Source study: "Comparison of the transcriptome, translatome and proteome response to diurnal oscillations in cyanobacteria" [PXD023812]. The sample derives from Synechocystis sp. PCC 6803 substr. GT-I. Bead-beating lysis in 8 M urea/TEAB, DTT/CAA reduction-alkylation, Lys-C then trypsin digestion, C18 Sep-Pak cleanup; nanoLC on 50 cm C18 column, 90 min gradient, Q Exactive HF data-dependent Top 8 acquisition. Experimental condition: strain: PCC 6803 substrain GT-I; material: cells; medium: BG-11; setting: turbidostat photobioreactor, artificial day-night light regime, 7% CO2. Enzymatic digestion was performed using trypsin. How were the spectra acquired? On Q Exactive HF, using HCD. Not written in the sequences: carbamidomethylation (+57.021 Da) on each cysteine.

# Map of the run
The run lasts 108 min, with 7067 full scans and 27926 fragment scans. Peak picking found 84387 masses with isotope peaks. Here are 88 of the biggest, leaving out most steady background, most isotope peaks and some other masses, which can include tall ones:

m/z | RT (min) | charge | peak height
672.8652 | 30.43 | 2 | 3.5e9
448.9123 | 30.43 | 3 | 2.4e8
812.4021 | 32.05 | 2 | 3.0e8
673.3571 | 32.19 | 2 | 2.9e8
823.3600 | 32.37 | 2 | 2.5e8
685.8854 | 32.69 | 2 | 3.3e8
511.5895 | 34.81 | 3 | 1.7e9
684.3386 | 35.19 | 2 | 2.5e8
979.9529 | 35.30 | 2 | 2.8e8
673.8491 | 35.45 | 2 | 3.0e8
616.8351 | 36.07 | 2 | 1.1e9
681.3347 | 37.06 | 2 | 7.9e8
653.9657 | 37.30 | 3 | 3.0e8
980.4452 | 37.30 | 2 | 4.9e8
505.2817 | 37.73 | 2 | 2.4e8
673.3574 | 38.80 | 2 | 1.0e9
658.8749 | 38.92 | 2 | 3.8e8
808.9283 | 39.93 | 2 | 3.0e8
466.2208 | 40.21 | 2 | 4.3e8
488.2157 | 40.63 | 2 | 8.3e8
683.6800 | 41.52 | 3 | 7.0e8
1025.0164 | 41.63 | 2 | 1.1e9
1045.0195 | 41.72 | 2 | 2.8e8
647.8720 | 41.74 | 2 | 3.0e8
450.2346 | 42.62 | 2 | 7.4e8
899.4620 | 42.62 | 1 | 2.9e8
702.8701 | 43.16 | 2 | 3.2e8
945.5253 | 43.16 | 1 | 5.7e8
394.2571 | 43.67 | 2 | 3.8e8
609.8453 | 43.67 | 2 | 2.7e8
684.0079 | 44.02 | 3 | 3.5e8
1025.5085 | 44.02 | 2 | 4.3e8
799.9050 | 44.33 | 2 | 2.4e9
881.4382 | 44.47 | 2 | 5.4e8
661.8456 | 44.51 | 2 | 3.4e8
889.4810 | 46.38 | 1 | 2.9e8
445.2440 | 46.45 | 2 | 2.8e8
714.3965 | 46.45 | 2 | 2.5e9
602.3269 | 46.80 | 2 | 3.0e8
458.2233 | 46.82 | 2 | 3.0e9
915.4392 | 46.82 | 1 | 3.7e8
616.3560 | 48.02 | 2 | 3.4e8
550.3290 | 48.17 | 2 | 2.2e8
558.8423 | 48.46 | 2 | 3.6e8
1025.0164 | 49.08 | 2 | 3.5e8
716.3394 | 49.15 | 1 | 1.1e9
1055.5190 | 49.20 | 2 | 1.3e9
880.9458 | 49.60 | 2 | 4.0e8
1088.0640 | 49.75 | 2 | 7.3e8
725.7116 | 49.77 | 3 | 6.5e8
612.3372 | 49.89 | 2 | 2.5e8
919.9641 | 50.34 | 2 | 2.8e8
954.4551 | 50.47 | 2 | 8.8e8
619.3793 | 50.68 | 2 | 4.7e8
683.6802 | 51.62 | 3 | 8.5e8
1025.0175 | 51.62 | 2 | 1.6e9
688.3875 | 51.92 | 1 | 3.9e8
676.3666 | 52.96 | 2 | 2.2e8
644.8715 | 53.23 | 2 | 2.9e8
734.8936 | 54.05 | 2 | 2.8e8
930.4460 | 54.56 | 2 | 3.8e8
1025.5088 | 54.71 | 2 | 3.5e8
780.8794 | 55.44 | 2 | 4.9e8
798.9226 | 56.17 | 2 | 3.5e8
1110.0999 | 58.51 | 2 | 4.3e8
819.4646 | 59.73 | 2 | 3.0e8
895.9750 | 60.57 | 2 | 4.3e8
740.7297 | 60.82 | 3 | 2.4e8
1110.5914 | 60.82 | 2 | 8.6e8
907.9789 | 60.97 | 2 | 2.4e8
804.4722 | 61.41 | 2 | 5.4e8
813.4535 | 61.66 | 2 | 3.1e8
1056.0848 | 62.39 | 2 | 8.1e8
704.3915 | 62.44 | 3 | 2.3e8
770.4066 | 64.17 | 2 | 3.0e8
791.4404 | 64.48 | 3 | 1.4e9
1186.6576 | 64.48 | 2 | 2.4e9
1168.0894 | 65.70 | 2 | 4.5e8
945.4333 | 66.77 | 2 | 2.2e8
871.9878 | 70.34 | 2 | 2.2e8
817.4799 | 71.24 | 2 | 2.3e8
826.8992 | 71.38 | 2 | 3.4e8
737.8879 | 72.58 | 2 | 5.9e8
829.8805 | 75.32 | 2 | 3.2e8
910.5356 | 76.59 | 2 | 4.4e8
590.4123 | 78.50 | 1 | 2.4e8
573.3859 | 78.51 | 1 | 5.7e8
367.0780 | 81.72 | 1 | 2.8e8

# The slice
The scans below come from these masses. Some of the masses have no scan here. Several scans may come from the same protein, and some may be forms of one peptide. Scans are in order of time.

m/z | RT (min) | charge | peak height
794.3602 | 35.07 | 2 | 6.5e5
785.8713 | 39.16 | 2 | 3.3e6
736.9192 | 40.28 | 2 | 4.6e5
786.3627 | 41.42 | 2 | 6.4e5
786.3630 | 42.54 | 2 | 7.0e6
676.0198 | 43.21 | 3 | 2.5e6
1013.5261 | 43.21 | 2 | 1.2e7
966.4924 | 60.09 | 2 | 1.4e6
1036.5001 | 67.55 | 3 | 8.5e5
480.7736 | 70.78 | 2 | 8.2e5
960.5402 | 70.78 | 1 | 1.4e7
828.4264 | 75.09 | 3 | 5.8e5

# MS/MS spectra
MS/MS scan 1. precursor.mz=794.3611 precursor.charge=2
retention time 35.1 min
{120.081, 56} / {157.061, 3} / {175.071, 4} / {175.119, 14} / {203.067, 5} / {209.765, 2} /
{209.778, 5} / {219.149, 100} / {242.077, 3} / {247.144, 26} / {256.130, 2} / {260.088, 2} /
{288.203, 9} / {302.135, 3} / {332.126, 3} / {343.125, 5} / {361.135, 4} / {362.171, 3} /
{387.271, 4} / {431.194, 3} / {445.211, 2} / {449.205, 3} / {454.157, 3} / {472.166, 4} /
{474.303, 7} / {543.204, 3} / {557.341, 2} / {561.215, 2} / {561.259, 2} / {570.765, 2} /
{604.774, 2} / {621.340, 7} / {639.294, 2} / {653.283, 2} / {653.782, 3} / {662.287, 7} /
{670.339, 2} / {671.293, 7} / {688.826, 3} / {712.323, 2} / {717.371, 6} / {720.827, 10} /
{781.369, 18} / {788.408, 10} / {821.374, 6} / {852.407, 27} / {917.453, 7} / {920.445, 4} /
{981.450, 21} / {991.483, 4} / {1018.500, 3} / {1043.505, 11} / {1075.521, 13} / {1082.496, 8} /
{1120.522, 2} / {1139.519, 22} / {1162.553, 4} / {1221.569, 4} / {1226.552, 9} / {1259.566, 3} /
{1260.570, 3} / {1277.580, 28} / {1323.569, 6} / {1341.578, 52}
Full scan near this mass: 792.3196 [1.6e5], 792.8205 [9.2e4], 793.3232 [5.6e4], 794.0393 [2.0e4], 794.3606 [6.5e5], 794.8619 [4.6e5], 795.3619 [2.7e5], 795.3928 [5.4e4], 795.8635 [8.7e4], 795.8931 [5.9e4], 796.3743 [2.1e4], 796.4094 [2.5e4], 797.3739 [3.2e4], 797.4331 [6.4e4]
Fragment assignments: 175.12 y1, 288.20 y2, 387.27 y3, 474.30 y4, 621.34 y5, 781.37 y6, 852.41 y7, 981.45 y8, 1082.50 y9, 1139.52 y10, 1226.55 y11, 1341.58 y12, 671.29 y12^2+, 720.83 y13^2+, 247.14 b2, 362.17 b3, 449.21 b4, 557.34 y5-CH4SO, 717.37 y6-CH4SO, 788.41 y7-CH4SO, 917.45 y8-CH4SO, 1018.50 y9-CH4SO, 1075.52 y10-CH4SO, 561.26 y10-H2O^2+, 1162.55 y11-CH4SO, 604.77 y11-H2O^2+, 1277.58 y12-CH4SO, 1323.57 y12-H2O, 639.29 y12-CH4SO^2+, 662.29 y12-H2O^2+, 688.83 y13-CH4SO^2+, 431.19 b4-H2O, 219.15 a2, 175.07 internal-N(deam)S-CO, 203.07 internal-N(deam)S, 242.08 internal-N(deam)SG-H2O, 260.09 internal-N(deam)SG, 302.14 internal-VN(deam)S, 361.14 internal-N(deam)SGT, 120.08 imm. F
Best match: FVN(deam)SGTEACM(ox)SVLR (secure, 99%)
Source protein: Glutamate-1-semialdehyde 2,1-aminomutase (hemL, Q55665)

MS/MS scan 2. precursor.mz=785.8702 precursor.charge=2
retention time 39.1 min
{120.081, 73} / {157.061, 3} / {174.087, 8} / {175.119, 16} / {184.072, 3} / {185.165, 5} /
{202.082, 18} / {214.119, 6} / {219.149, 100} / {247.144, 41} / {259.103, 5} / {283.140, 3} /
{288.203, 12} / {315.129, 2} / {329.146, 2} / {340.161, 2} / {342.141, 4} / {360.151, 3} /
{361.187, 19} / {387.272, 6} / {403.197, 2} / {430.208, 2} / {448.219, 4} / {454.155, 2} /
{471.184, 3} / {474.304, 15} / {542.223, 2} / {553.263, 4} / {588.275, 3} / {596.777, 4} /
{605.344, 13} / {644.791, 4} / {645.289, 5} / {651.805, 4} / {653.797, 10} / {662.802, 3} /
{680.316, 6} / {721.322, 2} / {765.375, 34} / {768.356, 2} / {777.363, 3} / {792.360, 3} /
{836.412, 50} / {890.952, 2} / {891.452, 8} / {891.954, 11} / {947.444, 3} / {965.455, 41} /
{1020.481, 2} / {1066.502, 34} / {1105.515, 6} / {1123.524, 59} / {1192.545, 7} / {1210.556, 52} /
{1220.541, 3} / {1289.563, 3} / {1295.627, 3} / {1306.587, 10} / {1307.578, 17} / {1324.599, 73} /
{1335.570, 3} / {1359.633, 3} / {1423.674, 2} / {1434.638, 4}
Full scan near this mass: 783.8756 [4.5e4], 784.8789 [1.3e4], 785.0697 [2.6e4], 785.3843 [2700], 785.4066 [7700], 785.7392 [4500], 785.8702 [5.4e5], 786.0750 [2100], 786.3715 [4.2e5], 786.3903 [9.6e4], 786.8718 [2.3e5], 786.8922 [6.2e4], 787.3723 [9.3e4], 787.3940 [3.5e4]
Against scan 1, the neutral mass is about 16.98 Da lighter. Shared peaks include scan 1's b2, y1, y2, y3 and y4. Shifted by that mass, divided by the ion's charge: that scan's y12 to 1324.60, y12^2+ to 662.80.
Fragment assignments: 175.12 y1, 288.20 y2, 387.27 y3, 474.30 y4, 605.34 y5, 765.38 y6, 836.41 y7, 965.46 y8, 1066.50 y9, 1123.52 y10, 1210.56 y11, 1324.60 y12, 662.80 y12^2+, 1423.67 y13, 247.14 b2, 361.19 b3, 448.22 b4, 947.44 y8-H2O, 1105.52 y10-H2O, 553.26 y10-H2O^2+, 1192.55 y11-H2O, 596.78 y11-H2O^2+, 1306.59 y12-H2O, 1307.58 y12-NH3, 653.80 y12-H2O^2+, 430.21 b4-H2O, 588.28 b6-H2O, 219.15 a2, 777.36 parent-NH3^2+, 174.09 internal-NS-CO, 184.07 internal-NS-H2O, 202.08 internal-NS, 214.12 internal-VN, 259.10 internal-NSG, 360.15 internal-NSGT, 120.08 imm. F
Best match: FVNSGTEACMSVLR (secure, 99%)
Source protein: Glutamate-1-semialdehyde 2,1-aminomutase (hemL, Q55665)

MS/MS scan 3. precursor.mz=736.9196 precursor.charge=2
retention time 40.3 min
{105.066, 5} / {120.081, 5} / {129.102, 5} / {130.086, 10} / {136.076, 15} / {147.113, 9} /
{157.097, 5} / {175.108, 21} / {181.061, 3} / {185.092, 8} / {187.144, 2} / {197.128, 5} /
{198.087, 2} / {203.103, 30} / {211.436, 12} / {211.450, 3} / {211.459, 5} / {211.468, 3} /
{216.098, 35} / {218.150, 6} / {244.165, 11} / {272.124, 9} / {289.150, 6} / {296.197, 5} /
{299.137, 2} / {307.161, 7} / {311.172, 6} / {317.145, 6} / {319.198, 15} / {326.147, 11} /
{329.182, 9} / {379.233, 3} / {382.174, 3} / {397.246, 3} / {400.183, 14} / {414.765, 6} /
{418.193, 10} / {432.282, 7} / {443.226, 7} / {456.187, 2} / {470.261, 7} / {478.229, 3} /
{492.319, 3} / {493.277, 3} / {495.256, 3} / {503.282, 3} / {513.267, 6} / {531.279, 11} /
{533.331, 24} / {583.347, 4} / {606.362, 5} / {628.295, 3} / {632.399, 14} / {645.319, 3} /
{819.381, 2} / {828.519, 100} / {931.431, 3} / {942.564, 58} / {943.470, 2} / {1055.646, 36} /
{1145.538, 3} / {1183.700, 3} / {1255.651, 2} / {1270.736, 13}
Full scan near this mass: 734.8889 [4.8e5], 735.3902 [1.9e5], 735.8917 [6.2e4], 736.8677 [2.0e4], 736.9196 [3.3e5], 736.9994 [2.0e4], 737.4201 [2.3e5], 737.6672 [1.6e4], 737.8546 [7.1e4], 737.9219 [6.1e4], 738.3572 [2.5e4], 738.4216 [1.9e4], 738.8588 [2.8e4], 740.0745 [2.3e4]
Fragment assignments: 147.11 y1, 218.15 y2, 319.20 y3, 432.28 y4, 533.33 y5, 632.40 y6, 828.52 y8, 414.77 y8^2+, 942.56 y9, 1055.65 y10, 1183.70 y11, 1270.74 y12, 203.10 b2, 418.19 b4, 531.28 b5, 645.32 b6, 129.10 y1-H2O, 130.09 y1-NH3, 583.35 y11-H2O^2+, 185.09 b2-H2O, 272.12 b3-H2O, 400.18 b4-H2O, 513.27 b5-H2O, 628.30 b6-NH3, 175.11 a2, 503.28 a5, 197.13 internal-PV, 198.09 internal-SQ-H2O, 216.10 internal-SQ, 296.20 internal-PVV, 299.14 internal-TSQ-H2O, 311.17 internal-NPV, 317.15 internal-TSQ, 329.18 internal-SQL, 397.25 internal-PVVT, 443.23 internal-SQLN
Best match: TTSQLNPVVTITAK (secure, 99%)
Source protein: Slr1073 protein (slr1073, P72909)

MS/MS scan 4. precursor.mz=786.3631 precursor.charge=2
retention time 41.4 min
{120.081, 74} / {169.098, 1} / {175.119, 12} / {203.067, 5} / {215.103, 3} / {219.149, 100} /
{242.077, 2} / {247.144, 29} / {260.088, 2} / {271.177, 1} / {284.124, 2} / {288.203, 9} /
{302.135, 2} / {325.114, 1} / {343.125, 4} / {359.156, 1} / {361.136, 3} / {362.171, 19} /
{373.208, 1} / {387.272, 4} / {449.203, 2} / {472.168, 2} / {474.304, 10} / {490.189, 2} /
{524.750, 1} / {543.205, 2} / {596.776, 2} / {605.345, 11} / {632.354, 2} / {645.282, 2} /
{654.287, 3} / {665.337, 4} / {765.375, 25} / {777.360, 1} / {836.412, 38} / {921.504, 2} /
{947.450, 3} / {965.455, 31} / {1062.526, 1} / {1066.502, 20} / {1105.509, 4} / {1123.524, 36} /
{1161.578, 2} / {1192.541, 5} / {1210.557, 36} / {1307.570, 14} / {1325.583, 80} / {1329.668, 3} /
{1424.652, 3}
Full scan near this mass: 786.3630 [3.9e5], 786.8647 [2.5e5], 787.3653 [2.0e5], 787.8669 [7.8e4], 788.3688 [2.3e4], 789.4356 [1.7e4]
Against scan 2, this peptide measures about 0.99 Da heavier. Recurring here: that scan's y4, y5, y6, y7, y8, y9, y10 and y11. Moved by the same mass: that scan's b3 to 362.17, b4 to 449.20, y12 to 1325.58, y13 to 1424.65.
Fragment assignments: 175.12 y1, 288.20 y2, 387.27 y3, 474.30 y4, 605.35 y5, 765.38 y6, 836.41 y7, 965.46 y8, 1066.50 y9, 1123.52 y10, 1210.56 y11, 1325.58 y12, 1424.65 y13, 247.14 b2, 362.17 b3, 449.20 b4, 271.18 y2-NH3, 947.45 y8-H2O, 524.75 y9-H2O^2+, 1105.51 y10-H2O, 1192.54 y11-H2O, 596.78 y11-H2O^2+, 1307.57 y12-H2O, 654.29 y12-H2O^2+, 219.15 a2, 777.36 parent-H2O^2+, 203.07 internal-N(deam)S, 215.10 internal-VN(deam), 242.08 internal-N(deam)SG-H2O, 260.09 internal-N(deam)SG, 284.12 internal-VN(deam)S-H2O, 302.14 internal-VN(deam)S, 359.16 internal-VN(deam)SG, 361.14 internal-N(deam)SGT, 120.08 imm. F
Best match: FVN(deam)SGTEACMSVLR (secure, 99%)
Source protein: Glutamate-1-semialdehyde 2,1-aminomutase (hemL, Q55665)

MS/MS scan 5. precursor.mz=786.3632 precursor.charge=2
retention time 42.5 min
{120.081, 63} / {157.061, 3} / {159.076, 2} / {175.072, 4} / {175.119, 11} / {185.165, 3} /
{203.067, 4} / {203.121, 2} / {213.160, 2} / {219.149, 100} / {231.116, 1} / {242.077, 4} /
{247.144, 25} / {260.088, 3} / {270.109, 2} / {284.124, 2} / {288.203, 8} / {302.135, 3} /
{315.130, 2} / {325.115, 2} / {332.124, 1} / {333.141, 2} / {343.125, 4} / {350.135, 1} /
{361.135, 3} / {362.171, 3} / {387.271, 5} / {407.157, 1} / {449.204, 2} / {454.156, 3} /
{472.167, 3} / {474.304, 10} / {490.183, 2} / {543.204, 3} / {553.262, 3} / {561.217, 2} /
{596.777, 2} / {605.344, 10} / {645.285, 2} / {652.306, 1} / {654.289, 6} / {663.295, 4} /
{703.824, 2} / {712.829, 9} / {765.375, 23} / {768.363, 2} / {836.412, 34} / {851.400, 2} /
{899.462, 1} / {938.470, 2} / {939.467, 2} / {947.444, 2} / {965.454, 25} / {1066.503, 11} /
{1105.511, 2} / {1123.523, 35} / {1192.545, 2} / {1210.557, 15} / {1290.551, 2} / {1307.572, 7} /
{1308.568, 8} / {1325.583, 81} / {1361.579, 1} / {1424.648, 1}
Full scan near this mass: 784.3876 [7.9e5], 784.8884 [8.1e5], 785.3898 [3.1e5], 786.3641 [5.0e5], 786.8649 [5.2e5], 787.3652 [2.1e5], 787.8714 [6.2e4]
The same precursor as scan 4. Recurring here: scan 4's y6, y7, y8, y9, y10, y11, y12 and y13.
Fragment assignments: 175.12 y1, 288.20 y2, 387.27 y3, 474.30 y4, 605.34 y5, 765.38 y6, 836.41 y7, 965.45 y8, 1066.50 y9, 1123.52 y10, 1210.56 y11, 1325.58 y12, 663.30 y12^2+, 1424.65 y13, 712.83 y13^2+, 247.14 b2, 362.17 b3, 449.20 b4, 947.44 y8-H2O, 1105.51 y10-H2O, 553.26 y10-H2O^2+, 1192.55 y11-H2O, 596.78 y11-H2O^2+, 1307.57 y12-H2O, 1308.57 y12-NH3, 654.29 y12-H2O^2+, 703.82 y13-H2O^2+, 219.15 a2, 159.08 internal-GT, 175.07 internal-N(deam)S-CO, 185.17 internal-VL-CO, 203.07 internal-N(deam)S, 213.16 internal-VL, 242.08 internal-N(deam)SG-H2O, 260.09 internal-N(deam)SG, 284.12 internal-VN(deam)S-H2O, 302.14 internal-VN(deam)S, 361.14 internal-N(deam)SGT, 120.08 imm. F
Best match: FVN(deam)SGTEACMSVLR (secure, 99%)
Source protein: Glutamate-1-semialdehyde 2,1-aminomutase (hemL, Q55665)

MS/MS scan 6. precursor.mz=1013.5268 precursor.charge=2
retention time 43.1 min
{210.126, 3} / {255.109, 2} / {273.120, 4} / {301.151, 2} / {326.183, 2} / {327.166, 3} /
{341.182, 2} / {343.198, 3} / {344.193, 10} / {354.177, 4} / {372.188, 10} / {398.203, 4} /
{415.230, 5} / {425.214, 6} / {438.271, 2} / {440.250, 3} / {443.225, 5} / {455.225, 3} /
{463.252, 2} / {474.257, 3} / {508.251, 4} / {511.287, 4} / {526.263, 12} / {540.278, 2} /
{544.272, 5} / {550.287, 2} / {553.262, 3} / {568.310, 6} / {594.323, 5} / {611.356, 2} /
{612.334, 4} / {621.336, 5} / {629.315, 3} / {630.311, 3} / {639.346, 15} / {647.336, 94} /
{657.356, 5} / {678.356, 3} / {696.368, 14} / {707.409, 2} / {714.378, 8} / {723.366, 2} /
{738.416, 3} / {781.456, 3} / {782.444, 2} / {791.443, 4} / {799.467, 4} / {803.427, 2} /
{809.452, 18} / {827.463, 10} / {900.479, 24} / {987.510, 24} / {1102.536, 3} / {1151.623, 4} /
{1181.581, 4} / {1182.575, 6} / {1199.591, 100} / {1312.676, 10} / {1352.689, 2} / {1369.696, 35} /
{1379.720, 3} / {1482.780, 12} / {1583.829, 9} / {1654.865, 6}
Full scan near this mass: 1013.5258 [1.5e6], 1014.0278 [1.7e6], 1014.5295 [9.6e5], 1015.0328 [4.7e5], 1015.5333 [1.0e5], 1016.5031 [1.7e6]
Fragment assignments: 463.25 y4, 550.29 y5, 647.34 y6, 803.43 y8, 900.48 y9, 987.51 y10, 1102.54 y11, 1199.59 y12, 1312.68 y13, 1369.70 y14, 1482.78 y15, 1583.83 y16, 1654.87 y17, 273.12 b4, 372.19 b5, 443.23 b6, 544.27 b7, 657.36 b8, 714.38 b9, 827.46 b10, 1379.72 b16, 630.31 y6-NH3, 1181.58 y12-H2O, 255.11 b4-H2O, 354.18 b5-H2O, 425.21 b6-H2O, 526.26 b7-H2O, 639.35 b8-H2O, 696.37 b9-H2O, 809.45 b10-H2O, 344.19 a5, 415.23 a6, 799.47 a10, 301.15 internal-GSGV, 341.18 internal-SPGV, 343.20 internal-ATLG, 398.20 internal-VPSN, 553.26 internal-PDSPGV, 1182.58 y12-H2O isotope
Best match: AGSGVATLGLPDSPGVPSNTTK (secure, 99%)
Source protein: Glutamate-1-semialdehyde 2,1-aminomutase (hemL, Q55665)

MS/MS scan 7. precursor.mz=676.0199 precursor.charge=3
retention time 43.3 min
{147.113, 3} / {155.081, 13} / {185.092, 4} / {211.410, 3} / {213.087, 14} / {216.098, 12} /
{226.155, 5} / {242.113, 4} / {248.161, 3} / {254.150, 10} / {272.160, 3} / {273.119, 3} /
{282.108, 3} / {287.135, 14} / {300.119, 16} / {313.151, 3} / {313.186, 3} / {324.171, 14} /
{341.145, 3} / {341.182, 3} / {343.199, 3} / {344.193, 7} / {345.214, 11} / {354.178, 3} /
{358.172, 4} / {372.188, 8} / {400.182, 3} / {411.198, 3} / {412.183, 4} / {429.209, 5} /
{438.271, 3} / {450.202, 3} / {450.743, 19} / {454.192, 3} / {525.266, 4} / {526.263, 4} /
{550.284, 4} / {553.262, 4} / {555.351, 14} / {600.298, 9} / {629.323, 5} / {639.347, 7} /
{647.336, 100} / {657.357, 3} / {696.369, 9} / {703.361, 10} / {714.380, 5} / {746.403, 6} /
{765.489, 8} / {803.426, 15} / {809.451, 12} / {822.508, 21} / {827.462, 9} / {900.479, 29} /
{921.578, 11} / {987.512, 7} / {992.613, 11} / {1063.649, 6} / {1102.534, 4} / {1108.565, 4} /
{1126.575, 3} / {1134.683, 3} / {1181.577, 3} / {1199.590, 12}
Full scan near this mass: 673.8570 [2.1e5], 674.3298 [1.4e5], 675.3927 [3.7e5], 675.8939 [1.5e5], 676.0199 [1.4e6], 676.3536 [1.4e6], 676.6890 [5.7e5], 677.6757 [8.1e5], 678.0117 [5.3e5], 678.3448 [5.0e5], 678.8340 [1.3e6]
The same neutral mass as scan 6, at another charge and at about the same time. Recurring here: that scan's b10, y5, y6, y8, y9, y10, y11 and y12.
Fragment assignments: 147.11 y1, 248.16 y2, 550.28 y5, 647.34 y6, 324.17 y6^2+, 746.40 y7, 803.43 y8, 900.48 y9, 450.74 y9^2+, 987.51 y10, 1102.53 y11, 1199.59 y12, 600.30 y12^2+, 216.10 b3, 273.12 b4, 372.19 b5, 657.36 b8, 714.38 b9, 827.46 b10, 1126.58 b13, 629.32 y6-H2O, 1181.58 y12-H2O, 354.18 b5-H2O, 526.26 b7-H2O, 639.35 b8-H2O, 696.37 b9-H2O, 809.45 b10-H2O, 1108.57 b13-H2O, 344.19 a5, 155.08 internal-PG, 185.09 internal-SP, 213.09 internal-PD, 242.11 internal-SPG, 254.15 internal-PGV, 272.16 internal-VAT, 282.11 internal-PDS-H2O, 300.12 internal-PDS, 341.18 internal-SPGV, 343.20 internal-ATLG, 400.18 internal-PSNT, 454.19 internal-PDSPG, 553.26 internal-PDSPGV
Best match: AGSGVATLGLPDSPGVPSNTTK (secure, 99%)
Source protein: Glutamate-1-semialdehyde 2,1-aminomutase (hemL, Q55665)
Apparently also in the isolation window: TNAAAVGPIPLPTK/2 at m/z 675.39, with 287.14 b3, 345.21 y3, 358.17 b4, 429.21 b5, 555.35 y5, 765.49 y7, 822.51 y8, 921.58 y9, 992.61 y10, 1063.65 y11, 1134.68 y12

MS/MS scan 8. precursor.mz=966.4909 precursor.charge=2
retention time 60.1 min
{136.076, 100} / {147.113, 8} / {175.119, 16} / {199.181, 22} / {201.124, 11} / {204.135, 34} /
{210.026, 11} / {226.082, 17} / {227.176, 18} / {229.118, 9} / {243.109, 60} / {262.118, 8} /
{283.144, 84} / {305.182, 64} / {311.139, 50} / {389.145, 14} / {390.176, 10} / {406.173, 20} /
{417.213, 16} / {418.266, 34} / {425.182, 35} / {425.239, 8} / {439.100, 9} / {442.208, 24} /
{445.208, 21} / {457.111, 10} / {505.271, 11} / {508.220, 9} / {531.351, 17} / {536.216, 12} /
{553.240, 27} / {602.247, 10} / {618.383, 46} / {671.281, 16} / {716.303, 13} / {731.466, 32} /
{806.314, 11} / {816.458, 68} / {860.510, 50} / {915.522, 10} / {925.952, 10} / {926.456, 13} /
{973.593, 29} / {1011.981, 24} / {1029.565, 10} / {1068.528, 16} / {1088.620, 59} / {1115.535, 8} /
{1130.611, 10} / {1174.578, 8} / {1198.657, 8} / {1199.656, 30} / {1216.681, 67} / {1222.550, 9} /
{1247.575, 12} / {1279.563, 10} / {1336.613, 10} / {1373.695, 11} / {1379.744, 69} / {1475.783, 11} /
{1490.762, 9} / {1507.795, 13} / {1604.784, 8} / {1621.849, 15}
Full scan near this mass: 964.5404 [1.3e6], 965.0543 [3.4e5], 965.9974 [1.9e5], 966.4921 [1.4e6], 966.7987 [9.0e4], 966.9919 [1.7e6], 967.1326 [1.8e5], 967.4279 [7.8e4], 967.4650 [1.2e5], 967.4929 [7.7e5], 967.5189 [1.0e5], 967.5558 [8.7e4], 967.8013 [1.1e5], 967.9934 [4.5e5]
Fragment assignments: 147.11 y1, 204.14 y2, 305.18 y3, 418.27 y4, 531.35 y5, 618.38 y6, 731.47 y7, 860.51 y8, 973.59 y9, 1088.62 y10, 1216.68 y11, 1379.74 y12, 1507.80 y13, 1621.85 y14, 311.14 b2, 425.18 b3, 553.24 b4, 716.30 b5, 1199.66 y11-NH3, 1490.76 y13-NH3, 536.22 b4-NH3, 283.14 a2, 199.18 internal-LL-CO, 201.12 internal-LS, 227.18 internal-LL, 229.12 internal-DI, 243.11 internal-NQ, 262.12 internal-FN, 390.18 internal-FNQ, 406.17 internal-NQY, 136.08 imm. Y
Best match: YFNQYQDIELSLLTGK (secure, 99%)
Source protein: Slr1073 protein (slr1073, P72909)

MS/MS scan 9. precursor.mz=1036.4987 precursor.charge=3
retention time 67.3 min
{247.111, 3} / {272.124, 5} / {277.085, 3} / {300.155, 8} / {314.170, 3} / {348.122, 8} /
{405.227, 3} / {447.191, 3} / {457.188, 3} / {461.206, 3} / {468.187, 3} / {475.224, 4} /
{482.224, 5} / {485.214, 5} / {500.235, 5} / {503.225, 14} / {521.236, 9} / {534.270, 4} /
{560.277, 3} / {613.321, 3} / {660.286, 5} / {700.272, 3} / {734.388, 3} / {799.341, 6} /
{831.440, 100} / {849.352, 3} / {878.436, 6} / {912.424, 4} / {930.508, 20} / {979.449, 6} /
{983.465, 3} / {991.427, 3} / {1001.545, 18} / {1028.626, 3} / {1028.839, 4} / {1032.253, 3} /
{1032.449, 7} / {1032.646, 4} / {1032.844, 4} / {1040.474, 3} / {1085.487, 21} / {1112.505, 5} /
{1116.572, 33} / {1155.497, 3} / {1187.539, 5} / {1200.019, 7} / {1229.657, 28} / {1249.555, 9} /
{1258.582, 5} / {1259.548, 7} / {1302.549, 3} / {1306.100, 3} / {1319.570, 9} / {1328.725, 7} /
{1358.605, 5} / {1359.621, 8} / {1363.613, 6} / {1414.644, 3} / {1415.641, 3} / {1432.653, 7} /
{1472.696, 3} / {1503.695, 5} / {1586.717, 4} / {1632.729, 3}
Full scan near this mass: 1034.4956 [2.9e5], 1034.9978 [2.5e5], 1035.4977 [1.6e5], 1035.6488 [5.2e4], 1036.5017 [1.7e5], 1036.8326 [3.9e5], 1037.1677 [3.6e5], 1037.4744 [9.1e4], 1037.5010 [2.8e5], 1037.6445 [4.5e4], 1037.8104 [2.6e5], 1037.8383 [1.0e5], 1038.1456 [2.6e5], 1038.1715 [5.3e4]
Fragment assignments: 405.23 y3, 534.27 y4, 734.39 y6, 831.44 y7, 930.51 y8, 1001.55 y9, 1116.57 y10, 1229.66 y11, 1328.73 y12, 521.24 b6, 849.35 b9, 1319.57 b13, 1432.65 b14, 1503.70 b15, 1632.73 b16, 503.23 b6-H2O, 1302.55 b13-NH3, 1414.64 b14-H2O, 247.11 internal-M(ox)V, 277.09 internal-EM(ox), 300.16 internal-IDA, 314.17 internal-LAE, 348.12 internal-AEM(ox), 447.19 internal-AEM(ox)V, 457.19 internal-PCAQ, 461.21 internal-LAEM(ox), 475.22 internal-M(ox)VID, 700.27 internal-PCAQEN, 1415.64 b14-H2O isotope
Best match: GTSFGAPCAQENVLAEM(ox)VIDAVPSIEMVR (secure, 99%)
Source protein: Glutamate-1-semialdehyde 2,1-aminomutase (hemL, Q55665)

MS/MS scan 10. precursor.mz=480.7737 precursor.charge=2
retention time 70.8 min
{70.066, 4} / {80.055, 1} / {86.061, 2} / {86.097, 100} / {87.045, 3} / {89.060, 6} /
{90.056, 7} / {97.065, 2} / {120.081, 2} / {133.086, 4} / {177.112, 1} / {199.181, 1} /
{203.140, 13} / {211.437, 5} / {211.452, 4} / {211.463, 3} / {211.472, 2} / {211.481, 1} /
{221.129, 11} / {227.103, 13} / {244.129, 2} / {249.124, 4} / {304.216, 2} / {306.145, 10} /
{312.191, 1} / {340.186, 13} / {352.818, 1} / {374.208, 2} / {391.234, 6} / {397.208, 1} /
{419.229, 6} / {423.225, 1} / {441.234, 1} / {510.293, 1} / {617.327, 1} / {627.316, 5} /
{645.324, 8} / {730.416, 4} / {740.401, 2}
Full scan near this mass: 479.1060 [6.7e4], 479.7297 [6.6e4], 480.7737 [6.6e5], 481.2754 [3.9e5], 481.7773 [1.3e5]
Fragment assignments: 90.06 y1, 203.14 y2, 249.12 b2, 306.15 b3, 419.23 b4, 645.32 b6, 627.32 b6-H2O, 740.40 b7-H2O, 221.13 a2, 391.23 a4, 617.33 a6, 227.10 internal-PE, 340.19 internal-LPE, 397.21 internal-GLPE, 70.07 imm. P, 86.10 imm. L/I, 120.08 imm. F
Best match: TFGLPELLA (secure, 99%)
Source protein: Photosystem I reaction center subunit PsaK 2 (psaK2, P74564)

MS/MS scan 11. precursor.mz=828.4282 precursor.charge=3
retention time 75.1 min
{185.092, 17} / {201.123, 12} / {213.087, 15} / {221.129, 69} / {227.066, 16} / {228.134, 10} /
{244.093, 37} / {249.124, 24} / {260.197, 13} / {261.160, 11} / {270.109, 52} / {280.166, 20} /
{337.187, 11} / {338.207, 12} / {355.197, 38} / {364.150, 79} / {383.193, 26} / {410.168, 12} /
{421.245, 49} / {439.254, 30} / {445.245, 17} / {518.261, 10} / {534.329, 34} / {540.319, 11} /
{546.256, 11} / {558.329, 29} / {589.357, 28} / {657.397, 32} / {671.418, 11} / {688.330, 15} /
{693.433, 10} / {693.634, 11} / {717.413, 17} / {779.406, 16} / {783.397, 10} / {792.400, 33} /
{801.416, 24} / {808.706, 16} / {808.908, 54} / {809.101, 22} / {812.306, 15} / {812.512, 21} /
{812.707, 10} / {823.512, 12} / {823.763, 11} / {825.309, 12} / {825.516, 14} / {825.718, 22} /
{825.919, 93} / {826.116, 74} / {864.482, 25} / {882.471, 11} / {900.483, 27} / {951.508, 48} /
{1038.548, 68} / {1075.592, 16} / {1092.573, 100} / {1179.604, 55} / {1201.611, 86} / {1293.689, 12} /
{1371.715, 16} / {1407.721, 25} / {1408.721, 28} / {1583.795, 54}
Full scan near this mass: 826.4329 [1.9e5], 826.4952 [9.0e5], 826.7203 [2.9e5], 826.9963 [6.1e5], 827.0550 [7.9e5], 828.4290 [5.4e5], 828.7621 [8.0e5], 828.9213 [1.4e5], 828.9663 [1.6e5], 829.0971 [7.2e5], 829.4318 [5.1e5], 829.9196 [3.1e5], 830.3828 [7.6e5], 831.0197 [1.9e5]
Fragment assignments: 260.20 y2, 589.36 y5, 717.41 y6, 864.48 y7, 951.51 y8, 1038.55 y9, 1201.61 y10, 1371.72 y12, 1583.80 y14, 792.40 y14^2+, 244.09 b2, 688.33 b6, 801.42 b7, 900.48 b8, 227.07 b2-NH3, 410.17 b4-H2O, 783.40 b7-H2O, 882.47 b8-H2O, 270.11 internal-PDG, 383.19 internal-PDGI, 445.25 internal-PSIF, 546.26 internal-PDGIY, 558.33 internal-PSIFL, 657.40 internal-PSIFLV
Best match: DQPSIFLVPDGIYSSFQSELIK (secure, 99%)
Source protein: Slr1073 protein (slr1073, P72909)

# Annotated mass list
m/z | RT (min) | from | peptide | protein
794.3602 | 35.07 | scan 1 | FVN(deam)SGTEACM(ox)SVLR | hemL
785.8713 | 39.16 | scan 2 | FVNSGTEACMSVLR | hemL
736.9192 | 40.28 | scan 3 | TTSQLNPVVTITAK | Slr1073 protein (P72909)
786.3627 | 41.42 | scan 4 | FVN(deam)SGTEACMSVLR | hemL
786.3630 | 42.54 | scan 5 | FVN(deam)SGTEACMSVLR | hemL
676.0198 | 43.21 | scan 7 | AGSGVATLGLPDSPGVPSNTTK | hemL
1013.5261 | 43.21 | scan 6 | AGSGVATLGLPDSPGVPSNTTK | hemL
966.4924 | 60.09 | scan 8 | YFNQYQDIELSLLTGK | Slr1073 protein (P72909)
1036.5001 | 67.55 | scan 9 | GTSFGAPCAQENVLAEM(ox)VIDAVPSIEMVR | hemL
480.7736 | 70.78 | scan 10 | TFGLPELLA | psaK2
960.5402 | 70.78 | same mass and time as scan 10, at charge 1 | TFGLPELLA | psaK2
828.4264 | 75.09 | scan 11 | DQPSIFLVPDGIYSSFQSELIK | Slr1073 protein (P72909)

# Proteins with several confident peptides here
- Scans 1, 2, 4, 5, 6, 7 and 9: 3 peptides of Glutamate-1-semialdehyde 2,1-aminomutase (hemL, Q55665). These scans cover residues 90-132 and 161-182 of its 433 residues.
- Scans 3, 8 and 11: 3 peptides of Slr1073 protein (slr1073, P72909). These scans cover residues 2-15, 33-48 and 318-339 of its 384 residues.